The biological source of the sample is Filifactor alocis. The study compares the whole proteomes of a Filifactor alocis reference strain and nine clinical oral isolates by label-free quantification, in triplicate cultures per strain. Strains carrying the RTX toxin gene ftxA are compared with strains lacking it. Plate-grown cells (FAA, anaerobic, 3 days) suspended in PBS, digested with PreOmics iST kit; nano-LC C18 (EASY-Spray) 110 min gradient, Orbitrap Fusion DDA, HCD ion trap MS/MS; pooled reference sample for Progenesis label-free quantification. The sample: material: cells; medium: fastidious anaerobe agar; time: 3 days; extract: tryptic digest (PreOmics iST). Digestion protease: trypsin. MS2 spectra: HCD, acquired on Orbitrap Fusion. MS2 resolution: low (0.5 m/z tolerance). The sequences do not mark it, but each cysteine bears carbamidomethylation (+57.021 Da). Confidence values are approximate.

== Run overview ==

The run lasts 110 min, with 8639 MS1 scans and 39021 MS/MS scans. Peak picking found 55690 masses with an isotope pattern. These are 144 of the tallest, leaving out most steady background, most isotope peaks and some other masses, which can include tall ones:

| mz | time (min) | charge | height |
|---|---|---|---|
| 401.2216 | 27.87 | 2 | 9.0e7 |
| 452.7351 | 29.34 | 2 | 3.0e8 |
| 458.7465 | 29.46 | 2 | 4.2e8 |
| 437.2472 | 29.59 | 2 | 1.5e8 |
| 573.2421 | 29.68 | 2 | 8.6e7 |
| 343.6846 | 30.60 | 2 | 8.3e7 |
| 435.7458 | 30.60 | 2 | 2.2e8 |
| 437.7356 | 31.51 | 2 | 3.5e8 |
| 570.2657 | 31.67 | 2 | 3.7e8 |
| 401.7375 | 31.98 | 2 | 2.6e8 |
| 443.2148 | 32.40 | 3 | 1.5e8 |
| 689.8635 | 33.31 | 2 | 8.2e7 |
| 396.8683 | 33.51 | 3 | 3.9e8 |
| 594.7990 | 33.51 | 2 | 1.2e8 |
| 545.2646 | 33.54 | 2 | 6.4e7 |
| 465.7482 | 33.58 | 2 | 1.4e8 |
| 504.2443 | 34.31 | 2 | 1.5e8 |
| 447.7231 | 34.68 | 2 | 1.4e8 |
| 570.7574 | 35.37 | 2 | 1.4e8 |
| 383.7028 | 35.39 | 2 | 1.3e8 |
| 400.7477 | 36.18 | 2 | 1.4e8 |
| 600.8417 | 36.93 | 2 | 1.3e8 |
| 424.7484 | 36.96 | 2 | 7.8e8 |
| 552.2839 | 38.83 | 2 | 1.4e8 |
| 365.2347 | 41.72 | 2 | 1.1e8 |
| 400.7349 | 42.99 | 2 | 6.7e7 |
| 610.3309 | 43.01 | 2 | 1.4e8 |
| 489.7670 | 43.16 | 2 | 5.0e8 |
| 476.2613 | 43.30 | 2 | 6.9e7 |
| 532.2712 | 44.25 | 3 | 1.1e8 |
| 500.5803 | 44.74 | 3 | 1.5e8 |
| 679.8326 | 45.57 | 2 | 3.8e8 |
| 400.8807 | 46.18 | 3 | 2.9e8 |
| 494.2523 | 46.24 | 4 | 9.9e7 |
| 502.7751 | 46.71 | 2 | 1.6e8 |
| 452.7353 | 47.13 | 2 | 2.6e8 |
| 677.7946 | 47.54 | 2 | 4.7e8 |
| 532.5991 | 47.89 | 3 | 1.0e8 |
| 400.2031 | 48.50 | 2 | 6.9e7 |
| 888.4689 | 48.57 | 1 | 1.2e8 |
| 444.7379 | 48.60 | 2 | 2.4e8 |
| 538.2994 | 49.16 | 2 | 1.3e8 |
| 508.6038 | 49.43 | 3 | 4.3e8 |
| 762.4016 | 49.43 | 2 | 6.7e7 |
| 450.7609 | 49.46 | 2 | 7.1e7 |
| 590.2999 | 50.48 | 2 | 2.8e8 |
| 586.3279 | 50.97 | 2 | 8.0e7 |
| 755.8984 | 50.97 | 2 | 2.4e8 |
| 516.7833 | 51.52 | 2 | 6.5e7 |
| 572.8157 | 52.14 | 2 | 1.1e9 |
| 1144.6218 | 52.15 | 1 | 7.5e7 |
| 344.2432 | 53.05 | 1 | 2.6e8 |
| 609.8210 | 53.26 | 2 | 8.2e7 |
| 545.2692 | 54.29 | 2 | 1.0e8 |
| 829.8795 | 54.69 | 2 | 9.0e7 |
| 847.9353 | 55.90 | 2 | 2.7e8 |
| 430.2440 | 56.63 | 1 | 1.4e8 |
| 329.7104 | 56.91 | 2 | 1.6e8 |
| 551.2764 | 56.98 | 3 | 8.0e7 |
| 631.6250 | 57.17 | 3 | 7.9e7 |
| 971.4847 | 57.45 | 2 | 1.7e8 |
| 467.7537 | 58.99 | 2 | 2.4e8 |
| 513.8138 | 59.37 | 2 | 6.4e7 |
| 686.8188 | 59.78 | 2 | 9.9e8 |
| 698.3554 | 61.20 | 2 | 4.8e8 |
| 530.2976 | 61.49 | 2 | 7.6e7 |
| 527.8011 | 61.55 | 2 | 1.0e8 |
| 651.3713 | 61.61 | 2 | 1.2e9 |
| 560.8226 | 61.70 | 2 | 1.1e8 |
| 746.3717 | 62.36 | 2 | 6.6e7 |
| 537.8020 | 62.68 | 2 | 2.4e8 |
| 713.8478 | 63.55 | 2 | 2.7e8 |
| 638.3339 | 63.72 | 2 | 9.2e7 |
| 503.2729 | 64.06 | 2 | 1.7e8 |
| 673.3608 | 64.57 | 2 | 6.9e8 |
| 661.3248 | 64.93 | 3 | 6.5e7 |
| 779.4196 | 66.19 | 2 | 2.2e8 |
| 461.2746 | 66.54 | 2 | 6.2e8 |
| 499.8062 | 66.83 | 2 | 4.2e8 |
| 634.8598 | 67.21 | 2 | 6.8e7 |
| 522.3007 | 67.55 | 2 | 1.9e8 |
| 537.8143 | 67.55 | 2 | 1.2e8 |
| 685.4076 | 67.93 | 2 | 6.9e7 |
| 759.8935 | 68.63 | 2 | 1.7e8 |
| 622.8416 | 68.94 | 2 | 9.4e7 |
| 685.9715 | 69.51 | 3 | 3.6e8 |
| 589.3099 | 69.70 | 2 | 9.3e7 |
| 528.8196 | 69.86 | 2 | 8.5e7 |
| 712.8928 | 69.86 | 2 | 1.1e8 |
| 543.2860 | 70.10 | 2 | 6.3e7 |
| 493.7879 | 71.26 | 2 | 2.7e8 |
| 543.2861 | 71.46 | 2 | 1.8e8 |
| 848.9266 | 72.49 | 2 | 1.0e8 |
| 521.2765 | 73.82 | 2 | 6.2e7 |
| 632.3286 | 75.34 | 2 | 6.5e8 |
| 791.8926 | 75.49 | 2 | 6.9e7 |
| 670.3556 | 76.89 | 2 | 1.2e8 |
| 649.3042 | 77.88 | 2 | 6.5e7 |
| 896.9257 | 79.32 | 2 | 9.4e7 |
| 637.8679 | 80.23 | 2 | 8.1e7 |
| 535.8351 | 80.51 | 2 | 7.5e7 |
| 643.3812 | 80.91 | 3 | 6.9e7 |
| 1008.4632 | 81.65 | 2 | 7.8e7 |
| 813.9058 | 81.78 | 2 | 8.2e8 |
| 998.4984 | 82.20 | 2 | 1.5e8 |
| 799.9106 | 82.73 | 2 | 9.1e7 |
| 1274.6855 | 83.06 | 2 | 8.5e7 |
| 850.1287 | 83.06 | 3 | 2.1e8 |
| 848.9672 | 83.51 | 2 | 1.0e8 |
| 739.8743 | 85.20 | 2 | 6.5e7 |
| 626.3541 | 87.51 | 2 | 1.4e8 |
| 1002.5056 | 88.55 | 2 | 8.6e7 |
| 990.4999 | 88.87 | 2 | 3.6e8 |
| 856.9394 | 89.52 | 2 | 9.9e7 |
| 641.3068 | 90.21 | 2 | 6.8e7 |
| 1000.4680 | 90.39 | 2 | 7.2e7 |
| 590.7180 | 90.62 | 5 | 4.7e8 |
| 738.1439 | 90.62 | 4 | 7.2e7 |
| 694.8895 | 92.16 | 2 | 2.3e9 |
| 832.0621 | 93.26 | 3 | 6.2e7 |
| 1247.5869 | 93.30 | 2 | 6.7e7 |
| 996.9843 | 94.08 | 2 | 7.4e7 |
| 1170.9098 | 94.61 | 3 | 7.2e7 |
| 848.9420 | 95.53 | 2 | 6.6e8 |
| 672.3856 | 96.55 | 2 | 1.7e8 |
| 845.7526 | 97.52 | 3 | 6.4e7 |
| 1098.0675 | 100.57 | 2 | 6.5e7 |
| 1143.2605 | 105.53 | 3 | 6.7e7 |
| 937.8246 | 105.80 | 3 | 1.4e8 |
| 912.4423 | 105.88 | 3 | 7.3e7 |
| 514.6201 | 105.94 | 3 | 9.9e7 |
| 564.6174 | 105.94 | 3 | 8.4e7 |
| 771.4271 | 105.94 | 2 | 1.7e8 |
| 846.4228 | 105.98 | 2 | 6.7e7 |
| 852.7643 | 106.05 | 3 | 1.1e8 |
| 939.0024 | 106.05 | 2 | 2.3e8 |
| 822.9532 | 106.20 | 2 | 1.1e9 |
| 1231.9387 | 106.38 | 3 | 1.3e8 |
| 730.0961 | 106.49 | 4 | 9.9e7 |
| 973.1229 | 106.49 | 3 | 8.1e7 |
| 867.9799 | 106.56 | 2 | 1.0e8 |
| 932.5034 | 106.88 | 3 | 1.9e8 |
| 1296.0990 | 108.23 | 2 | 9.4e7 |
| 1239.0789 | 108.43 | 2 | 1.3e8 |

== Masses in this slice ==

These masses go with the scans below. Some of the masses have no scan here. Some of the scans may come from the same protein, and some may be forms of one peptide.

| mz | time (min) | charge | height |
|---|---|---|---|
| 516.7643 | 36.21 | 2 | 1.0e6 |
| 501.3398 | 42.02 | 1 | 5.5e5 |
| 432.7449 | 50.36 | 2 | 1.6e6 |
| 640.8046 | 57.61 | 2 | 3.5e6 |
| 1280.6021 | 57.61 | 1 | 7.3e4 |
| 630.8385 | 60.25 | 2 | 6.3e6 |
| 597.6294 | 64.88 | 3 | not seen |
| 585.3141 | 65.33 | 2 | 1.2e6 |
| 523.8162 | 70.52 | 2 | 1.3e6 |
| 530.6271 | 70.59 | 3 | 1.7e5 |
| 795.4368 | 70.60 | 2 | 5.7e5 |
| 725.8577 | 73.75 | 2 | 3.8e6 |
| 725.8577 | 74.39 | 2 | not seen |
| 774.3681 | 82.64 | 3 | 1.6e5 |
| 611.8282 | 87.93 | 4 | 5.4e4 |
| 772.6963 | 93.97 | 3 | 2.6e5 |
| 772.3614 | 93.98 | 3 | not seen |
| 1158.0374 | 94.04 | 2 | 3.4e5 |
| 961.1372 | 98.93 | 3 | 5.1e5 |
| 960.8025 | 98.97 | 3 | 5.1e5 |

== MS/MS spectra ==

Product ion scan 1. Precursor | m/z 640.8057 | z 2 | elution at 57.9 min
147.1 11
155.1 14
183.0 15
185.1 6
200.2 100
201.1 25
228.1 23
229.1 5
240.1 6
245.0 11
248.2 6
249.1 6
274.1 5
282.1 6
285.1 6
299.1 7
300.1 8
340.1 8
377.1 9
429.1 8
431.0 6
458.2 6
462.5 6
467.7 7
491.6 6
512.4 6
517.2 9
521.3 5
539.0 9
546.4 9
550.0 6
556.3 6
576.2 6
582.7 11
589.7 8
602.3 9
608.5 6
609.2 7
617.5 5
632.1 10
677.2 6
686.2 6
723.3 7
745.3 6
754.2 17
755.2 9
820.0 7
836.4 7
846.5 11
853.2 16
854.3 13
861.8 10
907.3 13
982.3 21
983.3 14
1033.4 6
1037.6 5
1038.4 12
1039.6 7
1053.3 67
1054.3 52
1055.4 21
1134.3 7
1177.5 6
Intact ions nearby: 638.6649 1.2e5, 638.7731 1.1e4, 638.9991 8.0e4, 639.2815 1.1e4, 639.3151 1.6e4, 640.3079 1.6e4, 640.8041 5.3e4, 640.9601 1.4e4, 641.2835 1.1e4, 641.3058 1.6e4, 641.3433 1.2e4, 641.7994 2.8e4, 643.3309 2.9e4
Identified fragments:
| m/z | ion |
|---|---|
| 147.1 | y1 |
| 248.2 | y2 |
| 377.1 | y3 |
| 754.2 | y6 |
| 853.2 | y7 |
| 982.3 | y8 |
| 1053.3 | y9 |
| 228.1 | b2 |
| 299.1 | b3 |
| 1033.4 | b9 |
| 1134.3 | b10 |
| 836.4 | y7-NH3 |
| 282.1 | b3-NH3 |
| 200.2 | a2 |
| 755.2 | y6 iso1 |
| 983.3 | y8 iso1 |
| 1054.3 | y9 iso1 |
Plausible peptides:
- NIAEVDFDETK	near certain
Source protein: Heavy metal-associated domain protein (HMPREF0389_01690, E8RK90)

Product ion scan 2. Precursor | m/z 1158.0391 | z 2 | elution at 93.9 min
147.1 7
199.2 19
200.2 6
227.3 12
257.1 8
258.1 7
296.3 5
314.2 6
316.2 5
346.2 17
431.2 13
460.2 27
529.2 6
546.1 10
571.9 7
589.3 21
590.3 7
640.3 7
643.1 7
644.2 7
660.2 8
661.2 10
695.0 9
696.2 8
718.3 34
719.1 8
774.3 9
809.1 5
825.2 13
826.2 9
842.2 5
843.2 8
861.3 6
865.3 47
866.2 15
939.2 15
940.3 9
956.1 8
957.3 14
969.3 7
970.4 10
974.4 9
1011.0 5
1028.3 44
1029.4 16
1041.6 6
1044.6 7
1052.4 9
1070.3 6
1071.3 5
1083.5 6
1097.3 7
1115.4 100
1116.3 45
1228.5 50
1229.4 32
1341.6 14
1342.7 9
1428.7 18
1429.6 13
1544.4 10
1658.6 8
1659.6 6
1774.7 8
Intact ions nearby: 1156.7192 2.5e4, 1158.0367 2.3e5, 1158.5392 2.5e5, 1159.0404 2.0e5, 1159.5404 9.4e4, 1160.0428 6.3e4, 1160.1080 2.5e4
Identified fragments:
| m/z | ion |
|---|---|
| 147.1 | y1 |
| 346.2 | y3 |
| 460.2 | y4 |
| 589.3 | y5 |
| 718.3 | y6 |
| 865.3 | y7 |
| 1028.3 | y8 |
| 1115.4 | y9 |
| 1228.5 | y10 |
| 1341.6 | y11 |
| 1428.7 | y12 |
| 1658.6 | y14 |
| 227.3 | b2 |
| 314.2 | b3 |
| 974.4 | b9 |
| 257.1 | y2-H2O |
| 296.3 | b3-H2O |
| 640.3 | b6-NH3 |
| 957.3 | b9-NH3 |
| 1070.3 | b10-NH3 |
| 199.2 | a2 |
| 590.3 | y5 iso1 |
| 719.1 | y6 iso1 |
| 866.2 | y7 iso1 |
| 1029.4 | y8 iso1 |
| 1071.3 | b10-NH3 iso1 |
| 1116.3 | y9 iso1 |
| 1229.4 | y10 iso1 |
| 1342.7 | y11 iso1 |
| 1429.6 | y12 iso1 |
| 1659.6 | y14 iso1 |
Plausible peptides:
- LISNNDDDSLLSYFEENAQK	near certain
Source protein: Glycosyltransferase, group 1 family protein (HMPREF0389_01549, D6GTW0)

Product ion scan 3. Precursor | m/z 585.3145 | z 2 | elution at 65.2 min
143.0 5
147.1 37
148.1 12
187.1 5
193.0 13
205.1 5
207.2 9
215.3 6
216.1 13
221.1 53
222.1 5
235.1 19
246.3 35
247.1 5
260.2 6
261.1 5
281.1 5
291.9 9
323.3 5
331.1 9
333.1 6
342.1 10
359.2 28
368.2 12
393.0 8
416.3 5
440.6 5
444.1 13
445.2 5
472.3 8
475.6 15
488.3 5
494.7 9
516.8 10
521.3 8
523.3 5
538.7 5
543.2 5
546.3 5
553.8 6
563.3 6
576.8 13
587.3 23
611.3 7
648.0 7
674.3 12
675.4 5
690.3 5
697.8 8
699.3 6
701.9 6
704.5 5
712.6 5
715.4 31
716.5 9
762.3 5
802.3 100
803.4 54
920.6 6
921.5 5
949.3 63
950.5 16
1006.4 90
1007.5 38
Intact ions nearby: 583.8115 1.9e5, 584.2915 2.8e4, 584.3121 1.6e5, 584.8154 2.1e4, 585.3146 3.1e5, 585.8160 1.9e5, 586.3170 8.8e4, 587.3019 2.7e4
Identified fragments:
| m/z | ion |
|---|---|
| 147.1 | y1 |
| 246.3 | y2 |
| 359.2 | y3 |
| 472.3 | y4 |
| 587.3 | y5 |
| 715.4 | y6 |
| 802.3 | y7 |
| 949.3 | y8 |
| 475.6 | y8++ |
| 1006.4 | y9 |
| 221.1 | b2 |
| 368.2 | b3 |
| 342.1 | y3-NH3 |
| 494.7 | y9-H2O++ |
| 193.0 | a2 |
| 716.5 | y6 iso1 |
| 803.4 | y7 iso1 |
| 950.5 | y8 iso1 |
| 1007.5 | y9 iso1 |
Plausible peptides:
- YGFSQDIIVK	near certain
Source protein: Glycosyltransferase, group 1 family protein (HMPREF0389_01549, D6GTW0)

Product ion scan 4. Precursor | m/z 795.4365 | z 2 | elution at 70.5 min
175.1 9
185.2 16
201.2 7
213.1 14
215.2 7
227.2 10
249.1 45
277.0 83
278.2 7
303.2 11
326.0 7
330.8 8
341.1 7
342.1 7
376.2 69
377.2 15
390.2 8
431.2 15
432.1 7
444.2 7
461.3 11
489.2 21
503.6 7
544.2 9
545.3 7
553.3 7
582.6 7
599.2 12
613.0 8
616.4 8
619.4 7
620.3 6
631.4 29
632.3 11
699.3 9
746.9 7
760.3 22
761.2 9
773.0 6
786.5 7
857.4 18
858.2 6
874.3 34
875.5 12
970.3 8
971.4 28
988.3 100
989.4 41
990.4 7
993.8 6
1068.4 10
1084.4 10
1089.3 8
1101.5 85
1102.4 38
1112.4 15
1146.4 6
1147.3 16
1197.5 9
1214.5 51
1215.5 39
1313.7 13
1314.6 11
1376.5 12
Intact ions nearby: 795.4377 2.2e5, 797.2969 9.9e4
Identified fragments:
| m/z | ion |
|---|---|
| 175.1 | y1 |
| 303.2 | y2 |
| 431.2 | y3 |
| 544.2 | y4 |
| 631.4 | y5 |
| 760.3 | y6 |
| 874.3 | y7 |
| 988.3 | y8 |
| 1101.5 | y9 |
| 1214.5 | y10 |
| 1313.7 | y11 |
| 277.0 | b2 |
| 376.2 | b3 |
| 489.2 | b4 |
| 857.4 | y7-NH3 |
| 970.3 | y8-H2O |
| 971.4 | y8-NH3 |
| 1084.4 | y9-NH3 |
| 1197.5 | y10-NH3 |
| 699.3 | b6-NH3 |
| 249.1 | a2 |
| 461.3 | a4 |
| 786.5 | precursor-H2O++ |
| 377.2 | b3 iso1 |
| 632.3 | y5 iso1 |
| 761.2 | y6 iso1 |
| 858.2 | y7-NH3 iso1 |
| 875.5 | y7 iso1 |
| 989.4 | y8 iso1 |
| 1102.4 | y9 iso1 |
| 1215.5 | y10 iso1 |
| 1314.6 | y11 iso1 |
Plausible peptides:
- LYVLLNNESLQQR	near certain
Source protein: Glycosyltransferase, group 1 family protein (HMPREF0389_01549, D6GTW0)

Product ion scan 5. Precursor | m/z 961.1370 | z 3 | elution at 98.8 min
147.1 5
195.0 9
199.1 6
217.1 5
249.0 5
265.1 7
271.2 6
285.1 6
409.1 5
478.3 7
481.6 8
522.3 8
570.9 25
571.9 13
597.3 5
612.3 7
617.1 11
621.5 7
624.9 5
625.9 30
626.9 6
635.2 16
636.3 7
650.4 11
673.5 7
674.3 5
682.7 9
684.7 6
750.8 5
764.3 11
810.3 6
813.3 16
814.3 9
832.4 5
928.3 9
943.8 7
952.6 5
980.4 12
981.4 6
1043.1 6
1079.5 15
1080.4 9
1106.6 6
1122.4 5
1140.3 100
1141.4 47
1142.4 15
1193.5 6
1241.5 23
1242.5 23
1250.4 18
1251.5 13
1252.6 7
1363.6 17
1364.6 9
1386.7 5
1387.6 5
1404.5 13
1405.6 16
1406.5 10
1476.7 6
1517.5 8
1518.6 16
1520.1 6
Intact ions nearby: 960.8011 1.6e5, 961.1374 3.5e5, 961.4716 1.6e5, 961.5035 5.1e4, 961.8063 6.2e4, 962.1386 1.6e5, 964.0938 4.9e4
Identified fragments:
| m/z | ion |
|---|---|
| 147.1 | y1 |
| 478.3 | y4 |
| 650.4 | y6 |
| 813.3 | y7 |
| 928.3 | y8 |
| 1140.3 | y10 |
| 570.9 | y10++ |
| 1241.5 | y11 |
| 1404.5 | y12 |
| 1517.5 | y13 |
| 195.0 | b2 |
| 409.1 | b4 |
| 635.2 | b6 |
| 764.3 | b7 |
| 980.4 | b9 |
| 1079.5 | b10 |
| 1193.5 | b11 |
| 597.3 | b11++ |
| 1250.4 | b12 |
| 625.9 | b12++ |
| 1363.6 | b13 |
| 682.7 | b13++ |
| 1476.7 | b14 |
| 1122.4 | y10-H2O |
| 1387.6 | y12-NH3 |
| 522.3 | b5 or y9++ |
| 636.3 | b6 iso1 |
| 814.3 | y7 iso1 |
| 981.4 | b9 iso1 |
| 1080.4 | b10 iso1 |
| 1141.4 | y10 iso1 |
| 1251.5 | b12 iso1 |
| 1364.6 | b13 iso1 |
Plausible peptides:
- GHVDLIESEVNGLLYTPDDYGDFIAK selected as M+1	near certain
Source protein: Glycosyltransferase, group 1 family protein (HMPREF0389_01549, D6GTW0)

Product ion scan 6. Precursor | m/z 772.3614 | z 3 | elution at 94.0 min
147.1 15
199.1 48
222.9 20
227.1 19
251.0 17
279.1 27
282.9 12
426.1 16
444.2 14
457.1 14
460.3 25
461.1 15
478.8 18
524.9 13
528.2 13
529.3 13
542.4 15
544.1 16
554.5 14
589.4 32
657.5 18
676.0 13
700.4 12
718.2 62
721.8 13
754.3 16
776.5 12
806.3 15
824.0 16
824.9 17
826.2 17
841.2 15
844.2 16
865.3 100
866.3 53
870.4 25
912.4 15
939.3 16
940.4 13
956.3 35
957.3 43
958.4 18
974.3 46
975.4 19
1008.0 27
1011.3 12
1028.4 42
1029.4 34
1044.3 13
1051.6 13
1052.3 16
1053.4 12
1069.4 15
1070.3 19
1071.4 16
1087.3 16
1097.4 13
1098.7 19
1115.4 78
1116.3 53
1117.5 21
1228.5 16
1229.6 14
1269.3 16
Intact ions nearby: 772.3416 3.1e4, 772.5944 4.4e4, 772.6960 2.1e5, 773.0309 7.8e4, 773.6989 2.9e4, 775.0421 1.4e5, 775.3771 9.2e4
The same neutral mass as scan 2, at another charge and at about the same time. Shared peaks include that scan's b9, y1, y4, y6, y7, y8, y9 and y10.
Identified fragments:
| m/z | ion |
|---|---|
| 147.1 | y1 |
| 460.3 | y4 |
| 718.2 | y6 |
| 865.3 | y7 |
| 1028.4 | y8 |
| 1115.4 | y9 |
| 1228.5 | y10 |
| 227.1 | b2 |
| 542.4 | b5 |
| 974.3 | b9 |
| 1097.4 | y9-H2O |
| 754.3 | b7-H2O |
| 956.3 | b9-H2O |
| 1069.4 | b10-H2O |
| 199.1 | a2 |
| 866.3 | y7 iso1 |
| 975.4 | b9 iso1 |
| 1029.4 | y8 iso1 |
| 1116.3 | y9 iso1 |
| 1229.6 | y10 iso1 |
Plausible peptides:
- LISNNDDDSLLSYFEENAQK	near certain
Source protein: Glycosyltransferase, group 1 family protein (HMPREF0389_01549, D6GTW0)

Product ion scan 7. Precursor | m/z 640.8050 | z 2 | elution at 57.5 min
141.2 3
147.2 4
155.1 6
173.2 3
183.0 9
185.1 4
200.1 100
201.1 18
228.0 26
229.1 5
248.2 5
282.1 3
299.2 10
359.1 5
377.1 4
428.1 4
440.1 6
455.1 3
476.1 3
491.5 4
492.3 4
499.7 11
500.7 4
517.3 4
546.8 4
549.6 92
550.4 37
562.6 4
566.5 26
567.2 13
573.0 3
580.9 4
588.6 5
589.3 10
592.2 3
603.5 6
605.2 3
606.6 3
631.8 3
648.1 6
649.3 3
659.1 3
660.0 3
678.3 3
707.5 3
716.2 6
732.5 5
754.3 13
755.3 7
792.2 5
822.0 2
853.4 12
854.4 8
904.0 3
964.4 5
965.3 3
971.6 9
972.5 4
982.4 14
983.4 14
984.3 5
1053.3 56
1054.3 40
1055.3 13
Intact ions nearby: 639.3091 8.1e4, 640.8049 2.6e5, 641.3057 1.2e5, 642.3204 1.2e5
Same precursor as scan 1 and at about the same time. Shared peaks include scan 1's b3, y1, y2, y3, y6, y7, y8 and y9.
Identified fragments:
| m/z | ion |
|---|---|
| 147.2 | y1 |
| 248.2 | y2 |
| 377.1 | y3 |
| 492.3 | y4 |
| 754.3 | y6 |
| 853.4 | y7 |
| 982.4 | y8 |
| 1053.3 | y9 |
| 228.0 | b2 |
| 299.2 | b3 |
| 428.1 | b4 |
| 359.1 | y3-H2O |
| 964.4 | y8-H2O |
| 282.1 | b3-NH3 |
| 200.1 | a2 |
| 755.3 | y6 iso1 |
| 854.4 | y7 iso1 |
| 1054.3 | y9 iso1 |
Plausible peptides:
- NIAEVDFDETK	near certain
Source protein: Heavy metal-associated domain protein (HMPREF0389_01690, E8RK90)

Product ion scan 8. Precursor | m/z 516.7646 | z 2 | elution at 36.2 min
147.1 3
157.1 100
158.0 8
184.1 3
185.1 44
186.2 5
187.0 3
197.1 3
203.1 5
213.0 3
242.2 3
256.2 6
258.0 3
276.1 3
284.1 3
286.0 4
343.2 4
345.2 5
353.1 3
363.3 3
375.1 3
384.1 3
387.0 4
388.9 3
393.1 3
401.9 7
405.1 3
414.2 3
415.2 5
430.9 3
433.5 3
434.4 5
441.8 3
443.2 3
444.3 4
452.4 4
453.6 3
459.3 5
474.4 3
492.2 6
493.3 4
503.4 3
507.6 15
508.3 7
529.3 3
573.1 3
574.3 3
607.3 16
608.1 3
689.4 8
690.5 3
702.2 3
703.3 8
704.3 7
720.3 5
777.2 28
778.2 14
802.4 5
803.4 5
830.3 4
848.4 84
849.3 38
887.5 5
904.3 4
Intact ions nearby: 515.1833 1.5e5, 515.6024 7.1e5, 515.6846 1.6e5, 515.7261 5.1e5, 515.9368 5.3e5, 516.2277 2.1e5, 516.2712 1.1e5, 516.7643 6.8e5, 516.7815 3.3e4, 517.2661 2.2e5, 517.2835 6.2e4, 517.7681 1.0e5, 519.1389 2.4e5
Identified fragments:
| m/z | ion |
|---|---|
| 147.1 | y1 |
| 276.1 | y2 |
| 405.1 | y3 |
| 492.2 | y4 |
| 607.3 | y5 |
| 720.3 | y6 |
| 777.2 | y7 |
| 848.4 | y8 |
| 185.1 | b2 |
| 256.2 | b3 |
| 702.2 | y6-H2O |
| 703.3 | y6-NH3 |
| 157.1 | a2 |
| 507.6 | precursor-H2O++ |
| 608.1 | y5 iso1 |
| 778.2 | y7 iso1 |
| 849.3 | y8 iso1 |
Plausible peptides:
- AIAGIDSEEK	near certain
Source protein: Glycosyltransferase, group 1 family protein (HMPREF0389_01549, D6GTW0)

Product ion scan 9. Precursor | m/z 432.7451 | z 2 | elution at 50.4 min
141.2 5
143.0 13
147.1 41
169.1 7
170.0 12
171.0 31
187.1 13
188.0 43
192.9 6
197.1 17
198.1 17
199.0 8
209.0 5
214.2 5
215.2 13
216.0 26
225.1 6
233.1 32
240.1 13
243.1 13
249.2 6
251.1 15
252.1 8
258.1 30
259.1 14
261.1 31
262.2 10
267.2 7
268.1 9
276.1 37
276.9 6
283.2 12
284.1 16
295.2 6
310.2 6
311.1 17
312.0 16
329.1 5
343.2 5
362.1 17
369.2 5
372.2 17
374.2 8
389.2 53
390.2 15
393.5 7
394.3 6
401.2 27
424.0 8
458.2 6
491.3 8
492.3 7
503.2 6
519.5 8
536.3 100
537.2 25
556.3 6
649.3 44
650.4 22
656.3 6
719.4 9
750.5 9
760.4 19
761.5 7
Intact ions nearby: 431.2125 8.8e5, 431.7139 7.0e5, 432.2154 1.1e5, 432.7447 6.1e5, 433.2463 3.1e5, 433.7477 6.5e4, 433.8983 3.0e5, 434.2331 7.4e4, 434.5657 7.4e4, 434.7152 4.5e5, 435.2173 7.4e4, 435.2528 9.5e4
Identified fragments:
| m/z | ion |
|---|---|
| 147.1 | y1 |
| 276.1 | y2 |
| 389.2 | y3 |
| 536.3 | y4 |
| 649.3 | y5 |
| 750.5 | y6 |
| 216.0 | b2 |
| 329.1 | b3 |
| 258.1 | y2-H2O |
| 372.2 | y3-NH3 |
| 198.1 | b2-H2O |
| 311.1 | b3-H2O |
| 458.2 | b4-H2O |
| 188.0 | a2 |
| 390.2 | y3 iso1 |
| 537.2 | y4 iso1 |
| 650.4 | y5 iso1 |
Plausible peptides:
- NTLFLEK	near certain
Source protein: Glycosyltransferase, group 1 family protein (HMPREF0389_01549, D6GTW0)

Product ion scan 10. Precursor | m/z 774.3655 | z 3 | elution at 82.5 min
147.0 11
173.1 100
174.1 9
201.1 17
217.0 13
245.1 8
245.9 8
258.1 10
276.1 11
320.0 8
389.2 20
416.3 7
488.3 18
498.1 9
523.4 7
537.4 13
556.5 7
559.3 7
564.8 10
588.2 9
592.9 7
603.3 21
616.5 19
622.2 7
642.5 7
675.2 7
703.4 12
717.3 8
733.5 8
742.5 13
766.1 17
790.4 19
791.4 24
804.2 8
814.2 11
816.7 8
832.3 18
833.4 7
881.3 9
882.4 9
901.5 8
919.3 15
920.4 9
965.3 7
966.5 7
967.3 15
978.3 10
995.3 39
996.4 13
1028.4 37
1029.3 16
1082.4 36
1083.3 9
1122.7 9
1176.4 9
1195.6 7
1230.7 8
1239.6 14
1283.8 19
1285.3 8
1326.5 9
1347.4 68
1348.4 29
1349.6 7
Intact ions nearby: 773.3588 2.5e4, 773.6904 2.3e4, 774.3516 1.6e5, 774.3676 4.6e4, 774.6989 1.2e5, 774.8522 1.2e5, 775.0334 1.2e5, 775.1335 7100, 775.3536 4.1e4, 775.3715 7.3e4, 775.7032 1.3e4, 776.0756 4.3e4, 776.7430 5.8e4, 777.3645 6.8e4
Identified fragments:
| m/z | ion |
|---|---|
| 147.0 | y1 |
| 276.1 | y2 |
| 389.2 | y3 |
| 559.3 | y5 |
| 790.4 | y8 |
| 919.3 | y9 |
| 1082.4 | y10 |
| 1326.5 | y12 |
| 416.3 | b3 |
| 832.3 | b7 |
| 995.3 | b8 |
| 498.1 | b8++ |
| 1239.6 | b10 |
| 766.1 | b12++ |
| 258.1 | y2-H2O |
| 814.2 | b7-H2O |
| 675.2 | a6 |
| 616.5 | y6 or b5 |
| 703.4 | y7 or b6 |
| 901.5 | b16-H2O++ or y9-H2O |
| 967.3 | b17++ or a8 |
| 833.4 | b7 iso1 |
| 920.4 | y9 iso1 |
| 996.4 | b8 iso1 |
| 1083.3 | y10 iso1 |
Plausible peptides:
- MFHLSSEYPFYESSGGILEK	near certain
Source protein: Glycosyltransferase, group 1 family protein (HMPREF0389_01549, D6GTW0)

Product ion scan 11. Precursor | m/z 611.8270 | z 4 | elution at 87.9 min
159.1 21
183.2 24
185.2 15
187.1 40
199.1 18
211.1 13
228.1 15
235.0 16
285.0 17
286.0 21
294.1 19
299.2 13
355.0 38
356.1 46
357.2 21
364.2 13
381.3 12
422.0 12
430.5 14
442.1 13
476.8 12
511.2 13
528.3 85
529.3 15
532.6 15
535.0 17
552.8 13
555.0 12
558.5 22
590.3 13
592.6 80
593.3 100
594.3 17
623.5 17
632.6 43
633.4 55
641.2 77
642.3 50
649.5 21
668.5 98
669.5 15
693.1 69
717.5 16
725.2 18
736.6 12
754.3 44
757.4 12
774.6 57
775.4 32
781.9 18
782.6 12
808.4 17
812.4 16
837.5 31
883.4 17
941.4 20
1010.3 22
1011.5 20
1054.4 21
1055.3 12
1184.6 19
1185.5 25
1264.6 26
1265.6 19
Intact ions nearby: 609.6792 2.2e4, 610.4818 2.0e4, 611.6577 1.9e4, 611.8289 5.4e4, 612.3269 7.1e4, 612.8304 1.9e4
Identified fragments:
| m/z | ion |
|---|---|
| 294.1 | y2 |
| 528.3 | y4 |
| 812.4 | y6 |
| 941.4 | y7 |
| 1054.4 | y8 |
| 1264.6 | y10 |
| 632.6 | y10++ |
| 668.5 | y11++ |
| 781.9 | y13++ |
| 641.2 | b5 |
| 754.3 | b6 |
| 442.1 | b7++ |
| 511.2 | y4-NH3 |
| 235.0 | b2-NH3 |
| 529.3 | y4 iso1 |
| 1055.3 | y8 iso1 |
| 1265.6 | y10 iso1 |
Plausible peptides:
- NHEFLIQNIAPIIEHFPHFK	near certain
Source protein: Glycosyltransferase, group 1 family protein (HMPREF0389_01549, D6GTW0)

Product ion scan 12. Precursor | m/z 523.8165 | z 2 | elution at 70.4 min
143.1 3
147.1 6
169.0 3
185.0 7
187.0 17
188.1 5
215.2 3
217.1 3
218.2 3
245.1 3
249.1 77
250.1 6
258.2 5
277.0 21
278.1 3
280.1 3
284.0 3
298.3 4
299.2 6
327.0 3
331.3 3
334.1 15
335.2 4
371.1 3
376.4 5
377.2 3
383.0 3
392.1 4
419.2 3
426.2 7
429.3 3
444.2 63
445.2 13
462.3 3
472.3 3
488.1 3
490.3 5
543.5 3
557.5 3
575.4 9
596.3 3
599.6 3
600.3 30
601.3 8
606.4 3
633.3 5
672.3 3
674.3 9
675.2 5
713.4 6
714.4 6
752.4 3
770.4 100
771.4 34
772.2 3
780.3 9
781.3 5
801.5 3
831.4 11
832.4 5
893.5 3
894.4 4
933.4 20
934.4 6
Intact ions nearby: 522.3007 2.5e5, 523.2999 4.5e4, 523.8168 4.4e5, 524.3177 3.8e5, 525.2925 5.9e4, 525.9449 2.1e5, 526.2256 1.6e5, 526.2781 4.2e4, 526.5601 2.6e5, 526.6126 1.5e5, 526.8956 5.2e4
Identified fragments:
| m/z | ion |
|---|---|
| 147.1 | y1 |
| 444.2 | y4 |
| 600.3 | y6 |
| 713.4 | y7 |
| 770.4 | y8 |
| 933.4 | y9 |
| 277.0 | b2 |
| 334.1 | b3 |
| 426.2 | y4-H2O |
| 752.4 | y8-H2O |
| 249.1 | a2 |
| 419.2 | a4 |
| 575.4 | a6 |
| 672.3 | a7 |
| 445.2 | y4 iso1 |
| 601.3 | y6 iso1 |
| 771.4 | y8 iso1 |
| 934.4 | y9 iso1 |
Plausible peptides:
- LYGLGVPSIK	near certain
Source protein: Glycosyltransferase, group 1 family protein (HMPREF0389_01549, D6GTW0)

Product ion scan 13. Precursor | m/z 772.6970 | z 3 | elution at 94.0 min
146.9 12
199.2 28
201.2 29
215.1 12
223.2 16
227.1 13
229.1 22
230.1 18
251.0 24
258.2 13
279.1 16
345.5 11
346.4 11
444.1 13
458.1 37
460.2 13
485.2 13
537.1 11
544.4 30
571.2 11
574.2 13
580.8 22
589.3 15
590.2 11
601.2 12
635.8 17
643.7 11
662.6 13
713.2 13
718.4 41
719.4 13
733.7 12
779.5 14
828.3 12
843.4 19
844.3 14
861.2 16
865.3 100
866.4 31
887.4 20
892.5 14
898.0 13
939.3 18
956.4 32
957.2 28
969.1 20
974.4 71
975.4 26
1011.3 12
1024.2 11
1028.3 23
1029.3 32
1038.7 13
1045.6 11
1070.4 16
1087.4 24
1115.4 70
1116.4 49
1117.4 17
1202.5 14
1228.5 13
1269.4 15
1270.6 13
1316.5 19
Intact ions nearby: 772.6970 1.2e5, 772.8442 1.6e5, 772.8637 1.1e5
Identified fragments:
| m/z | ion |
|---|---|
| 146.9 | y1 |
| 460.2 | y4 |
| 589.3 | y5 |
| 718.4 | y6 |
| 865.3 | y7 |
| 1028.3 | y8 |
| 1115.4 | y9 |
| 1228.5 | y10 |
| 227.1 | b2 |
| 974.4 | b9 |
| 1087.4 | b10 |
| 544.4 | b10++ |
| 601.2 | b11++ |
| 571.2 | y5-H2O |
| 1011.3 | y8-NH3 |
| 956.4 | b9-H2O |
| 199.2 | a2 |
| 887.4 | b8 or y15++ |
| 719.4 | y6 iso1 |
| 866.4 | y7 iso1 |
| 975.4 | b9 iso1 |
| 1116.4 | y9 iso1 |
Plausible peptides:
- LISNNDDDSLLSYFEENAQK selected as M+1	near certain
Source protein: Glycosyltransferase, group 1 family protein (HMPREF0389_01549, D6GTW0)

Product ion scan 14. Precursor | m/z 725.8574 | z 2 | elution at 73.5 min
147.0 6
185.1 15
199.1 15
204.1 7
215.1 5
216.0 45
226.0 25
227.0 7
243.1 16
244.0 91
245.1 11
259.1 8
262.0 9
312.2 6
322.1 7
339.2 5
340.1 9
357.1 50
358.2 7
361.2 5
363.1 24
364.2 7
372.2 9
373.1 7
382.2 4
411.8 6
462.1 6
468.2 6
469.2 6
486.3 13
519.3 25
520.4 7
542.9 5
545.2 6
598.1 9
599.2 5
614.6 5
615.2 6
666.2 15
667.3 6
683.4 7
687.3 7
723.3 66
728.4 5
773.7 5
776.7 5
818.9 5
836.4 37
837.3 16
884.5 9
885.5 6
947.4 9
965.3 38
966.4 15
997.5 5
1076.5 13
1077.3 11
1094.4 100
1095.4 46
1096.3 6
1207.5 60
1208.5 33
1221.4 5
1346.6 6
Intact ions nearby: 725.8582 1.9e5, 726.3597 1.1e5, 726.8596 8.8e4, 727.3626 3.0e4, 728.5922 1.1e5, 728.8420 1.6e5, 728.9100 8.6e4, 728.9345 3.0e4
Identified fragments:
| m/z | ion |
|---|---|
| 147.0 | y1 |
| 262.0 | y2 |
| 363.1 | y3 |
| 462.1 | y4 |
| 519.3 | y5 |
| 666.2 | y6 |
| 723.3 | y7 |
| 836.4 | y8 |
| 965.3 | y9 |
| 1094.4 | y10 |
| 1207.5 | y11 |
| 244.0 | b2 |
| 357.1 | b3 |
| 486.3 | b4 |
| 615.2 | b5 |
| 728.4 | b6 |
| 947.4 | y9-H2O |
| 1076.5 | y10-H2O |
| 226.0 | b2-H2O |
| 339.2 | b3-H2O |
| 340.1 | b3-NH3 |
| 468.2 | b4-H2O |
| 598.1 | b5-NH3 |
| 216.0 | a2 |
| 358.2 | b3 iso1 |
| 364.2 | y3 iso1 |
| 520.4 | y5 iso1 |
| 667.3 | y6 iso1 |
| 837.3 | y8 iso1 |
| 966.4 | y9 iso1 |
| 1095.4 | y10 iso1 |
| 1208.5 | y11 iso1 |
Plausible peptides:
- NEIEELGFGVTDK	near certain
Source protein: Heavy metal-associated domain protein (HMPREF0389_01690, E8RK90)

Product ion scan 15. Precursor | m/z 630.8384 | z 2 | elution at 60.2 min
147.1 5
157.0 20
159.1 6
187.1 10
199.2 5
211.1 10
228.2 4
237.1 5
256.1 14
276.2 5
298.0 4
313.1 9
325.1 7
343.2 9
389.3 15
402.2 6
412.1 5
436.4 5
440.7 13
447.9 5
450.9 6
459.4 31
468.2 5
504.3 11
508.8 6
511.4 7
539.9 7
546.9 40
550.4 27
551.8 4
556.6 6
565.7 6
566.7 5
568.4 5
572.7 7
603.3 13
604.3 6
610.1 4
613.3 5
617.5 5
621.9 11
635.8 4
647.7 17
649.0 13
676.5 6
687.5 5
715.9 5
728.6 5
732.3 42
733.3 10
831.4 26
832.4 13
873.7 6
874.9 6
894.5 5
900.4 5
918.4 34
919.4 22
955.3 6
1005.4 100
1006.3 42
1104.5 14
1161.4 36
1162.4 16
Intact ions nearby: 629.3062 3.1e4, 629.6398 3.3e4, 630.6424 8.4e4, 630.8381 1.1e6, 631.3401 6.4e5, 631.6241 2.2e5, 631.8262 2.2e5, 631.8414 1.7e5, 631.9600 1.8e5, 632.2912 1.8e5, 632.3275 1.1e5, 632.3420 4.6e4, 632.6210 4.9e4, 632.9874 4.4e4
Identified fragments:
| m/z | ion |
|---|---|
| 147.1 | y1 |
| 389.3 | y3 |
| 504.3 | y4 |
| 603.3 | y5 |
| 732.3 | y6 |
| 831.4 | y7 |
| 918.4 | y8 |
| 1005.4 | y9 |
| 1104.5 | y10 |
| 1161.4 | y11 |
| 157.0 | b2 |
| 256.1 | b3 |
| 343.2 | b4 |
| 900.4 | y8-H2O |
| 325.1 | b4-H2O |
| 412.1 | b5-H2O |
| 228.2 | a3 |
| 402.2 | a5 |
| 621.9 | precursor-H2O++ |
| 604.3 | y5 iso1 |
| 733.3 | y6 iso1 |
| 832.4 | y7 iso1 |
| 919.4 | y8 iso1 |
| 1006.3 | y9 iso1 |
| 1162.4 | y11 iso1 |
Plausible peptides:
- VGVSSVEVDLEK	near certain
Source protein: Heavy metal-associated domain protein (HMPREF0389_01690, E8RK90)

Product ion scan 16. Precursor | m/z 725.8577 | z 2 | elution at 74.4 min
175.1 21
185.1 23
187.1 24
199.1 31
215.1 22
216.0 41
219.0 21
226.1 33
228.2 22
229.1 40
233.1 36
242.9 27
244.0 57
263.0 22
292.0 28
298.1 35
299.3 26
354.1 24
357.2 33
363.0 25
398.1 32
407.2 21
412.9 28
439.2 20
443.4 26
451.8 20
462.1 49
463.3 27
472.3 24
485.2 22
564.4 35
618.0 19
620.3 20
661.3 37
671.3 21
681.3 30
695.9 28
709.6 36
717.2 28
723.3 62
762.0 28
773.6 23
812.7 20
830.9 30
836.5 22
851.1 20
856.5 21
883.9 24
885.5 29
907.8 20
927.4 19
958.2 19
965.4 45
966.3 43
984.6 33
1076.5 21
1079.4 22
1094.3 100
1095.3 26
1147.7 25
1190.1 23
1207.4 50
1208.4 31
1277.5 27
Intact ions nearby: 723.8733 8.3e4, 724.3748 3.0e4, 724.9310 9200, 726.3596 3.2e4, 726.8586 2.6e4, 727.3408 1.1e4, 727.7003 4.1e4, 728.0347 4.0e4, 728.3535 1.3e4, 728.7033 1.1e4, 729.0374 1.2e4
Same precursor as scan 14. Recurring here: that scan's b3, y3, y4, y7, y8, y9, y10 and y11.
Identified fragments:
| m/z | ion |
|---|---|
| 363.0 | y3 |
| 462.1 | y4 |
| 723.3 | y7 |
| 836.5 | y8 |
| 965.4 | y9 |
| 1094.3 | y10 |
| 1207.4 | y11 |
| 244.0 | b2 |
| 357.2 | b3 |
| 1076.5 | y10-H2O |
| 226.1 | b2-H2O |
| 216.0 | a2 |
| 1095.3 | y10 iso1 |
| 1208.4 | y11 iso1 |
Plausible peptides:
- NEIEELGFGVTDK	near certain
Source protein: Heavy metal-associated domain protein (HMPREF0389_01690, E8RK90)

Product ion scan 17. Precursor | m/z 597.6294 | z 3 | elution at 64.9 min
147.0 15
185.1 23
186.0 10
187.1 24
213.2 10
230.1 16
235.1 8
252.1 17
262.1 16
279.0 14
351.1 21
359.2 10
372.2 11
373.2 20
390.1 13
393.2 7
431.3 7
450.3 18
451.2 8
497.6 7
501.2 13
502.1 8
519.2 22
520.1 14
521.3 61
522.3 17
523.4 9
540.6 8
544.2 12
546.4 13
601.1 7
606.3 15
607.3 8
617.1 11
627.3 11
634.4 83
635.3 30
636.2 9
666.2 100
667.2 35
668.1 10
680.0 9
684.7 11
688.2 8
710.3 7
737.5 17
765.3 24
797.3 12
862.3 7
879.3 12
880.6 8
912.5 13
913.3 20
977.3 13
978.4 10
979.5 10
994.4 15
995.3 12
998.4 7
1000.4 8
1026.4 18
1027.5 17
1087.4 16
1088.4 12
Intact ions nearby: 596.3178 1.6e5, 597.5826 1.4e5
Identified fragments:
| m/z | ion |
|---|---|
| 147.0 | y1 |
| 262.1 | y2 |
| 390.1 | y3 |
| 519.2 | y4 |
| 666.2 | y5 |
| 765.3 | y6 |
| 879.3 | y7 |
| 994.4 | y8 |
| 497.6 | y8++ |
| 252.1 | b2 |
| 351.1 | b3 |
| 450.3 | b4 |
| 521.3 | b5 |
| 634.4 | b6 |
| 797.3 | b7 |
| 912.5 | b8 |
| 1026.4 | b9 |
| 372.2 | y3-H2O |
| 373.2 | y3-NH3 |
| 862.3 | y7-NH3 |
| 431.3 | y7-H2O++ |
| 977.3 | y8-NH3 |
| 235.1 | b2-NH3 |
| 998.4 | a9 |
| 522.3 | b5 iso1 |
| 635.3 | b6 iso1 |
| 667.2 | y5 iso1 |
| 978.4 | y8-NH3 iso1 |
Plausible peptides:
- NHVVALYDNVFEQDK	near certain
Source protein: Glycosyltransferase, group 1 family protein (HMPREF0389_01549, D6GTW0)

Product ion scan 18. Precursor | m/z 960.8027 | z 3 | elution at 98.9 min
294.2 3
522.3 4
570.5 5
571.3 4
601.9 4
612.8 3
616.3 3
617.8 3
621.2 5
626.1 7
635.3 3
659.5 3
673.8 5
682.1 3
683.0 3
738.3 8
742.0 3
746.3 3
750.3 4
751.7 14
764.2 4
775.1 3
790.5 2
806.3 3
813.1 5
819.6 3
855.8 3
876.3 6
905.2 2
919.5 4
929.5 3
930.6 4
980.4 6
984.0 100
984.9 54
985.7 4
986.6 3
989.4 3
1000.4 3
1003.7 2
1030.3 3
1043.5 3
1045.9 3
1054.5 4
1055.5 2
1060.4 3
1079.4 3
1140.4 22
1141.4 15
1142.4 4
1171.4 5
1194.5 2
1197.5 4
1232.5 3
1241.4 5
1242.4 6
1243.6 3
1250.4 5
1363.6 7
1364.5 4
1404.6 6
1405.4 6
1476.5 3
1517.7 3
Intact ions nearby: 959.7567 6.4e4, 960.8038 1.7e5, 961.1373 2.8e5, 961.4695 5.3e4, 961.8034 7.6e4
Identified fragments:
| m/z | ion |
|---|---|
| 813.1 | y7 |
| 1043.5 | y9 |
| 1140.4 | y10 |
| 1241.4 | y11 |
| 1404.6 | y12 |
| 1517.7 | y13 |
| 294.2 | b3 |
| 635.3 | b6 |
| 764.2 | b7 |
| 980.4 | b9 |
| 1079.4 | b10 |
| 1250.4 | b12 |
| 1363.6 | b13 |
| 1476.5 | b14 |
| 919.5 | b17++ |
| 746.3 | b7-H2O |
| 1232.5 | b12-H2O |
| 1141.4 | y10 iso1 |
| 1364.5 | b13 iso1 |
| 1405.4 | y12 iso1 |
Plausible peptides:
- GHVDLIESEVNGLLYTPDDYGDFIAK	near certain
Source protein: Glycosyltransferase, group 1 family protein (HMPREF0389_01549, D6GTW0)

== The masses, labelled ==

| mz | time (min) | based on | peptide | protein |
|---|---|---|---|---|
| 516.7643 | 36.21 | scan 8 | AIAGIDSEEK | Glycosyltransferase, group 1 family protein (D6GTW0) |
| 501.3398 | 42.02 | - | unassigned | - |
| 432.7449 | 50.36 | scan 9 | NTLFLEK | Glycosyltransferase, group 1 family protein (D6GTW0) |
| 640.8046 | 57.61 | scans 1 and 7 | NIAEVDFDETK | Heavy metal-associated domain protein (E8RK90) |
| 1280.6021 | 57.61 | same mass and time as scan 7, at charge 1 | NIAEVDFDETK | Heavy metal-associated domain protein (E8RK90) |
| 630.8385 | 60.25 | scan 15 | VGVSSVEVDLEK | Heavy metal-associated domain protein (E8RK90) |
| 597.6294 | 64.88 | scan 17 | NHVVALYDNVFEQDK | Glycosyltransferase, group 1 family protein (D6GTW0) |
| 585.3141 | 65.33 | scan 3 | YGFSQDIIVK | Glycosyltransferase, group 1 family protein (D6GTW0) |
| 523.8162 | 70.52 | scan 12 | LYGLGVPSIK | Glycosyltransferase, group 1 family protein (D6GTW0) |
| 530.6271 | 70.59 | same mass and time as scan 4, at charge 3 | LYVLLNNESLQQR | Glycosyltransferase, group 1 family protein (D6GTW0) |
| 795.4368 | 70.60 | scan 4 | LYVLLNNESLQQR | Glycosyltransferase, group 1 family protein (D6GTW0) |
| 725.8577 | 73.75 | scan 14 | NEIEELGFGVTDK | Heavy metal-associated domain protein (E8RK90) |
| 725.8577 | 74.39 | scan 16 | NEIEELGFGVTDK | Heavy metal-associated domain protein (E8RK90) |
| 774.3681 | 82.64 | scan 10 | MFHLSSEYPFYESSGGILEK | Glycosyltransferase, group 1 family protein (D6GTW0) |
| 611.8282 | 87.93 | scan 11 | NHEFLIQNIAPIIEHFPHFK | Glycosyltransferase, group 1 family protein (D6GTW0) |
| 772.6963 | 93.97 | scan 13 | LISNNDDDSLLSYFEENAQK selected as M+1 | Glycosyltransferase, group 1 family protein (D6GTW0) |
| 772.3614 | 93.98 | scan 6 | LISNNDDDSLLSYFEENAQK | Glycosyltransferase, group 1 family protein (D6GTW0) |
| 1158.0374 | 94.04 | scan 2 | LISNNDDDSLLSYFEENAQK | Glycosyltransferase, group 1 family protein (D6GTW0) |
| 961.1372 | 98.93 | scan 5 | GHVDLIESEVNGLLYTPDDYGDFIAK selected as M+1 | Glycosyltransferase, group 1 family protein (D6GTW0) |
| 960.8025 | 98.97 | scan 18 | GHVDLIESEVNGLLYTPDDYGDFIAK | Glycosyltransferase, group 1 family protein (D6GTW0) |

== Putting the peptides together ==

- Scans 1, 7, 14, 15 and 16: 3 peptides of Heavy metal-associated domain protein (HMPREF0389_01690, E8RK90). These scans cover residues 27-49 and 57-69 of its 69 residues.
- Scans 2, 3, 4, 5, 6, 8, 9, 10, 11, 12, 13, 17 and 18: 10 peptides of Glycosyltransferase, group 1 family protein (HMPREF0389_01549, D6GTW0). These scans cover residues 110-129, 159-178, 198-232, 257-263, 306-364 and 373-382 of its 391 residues.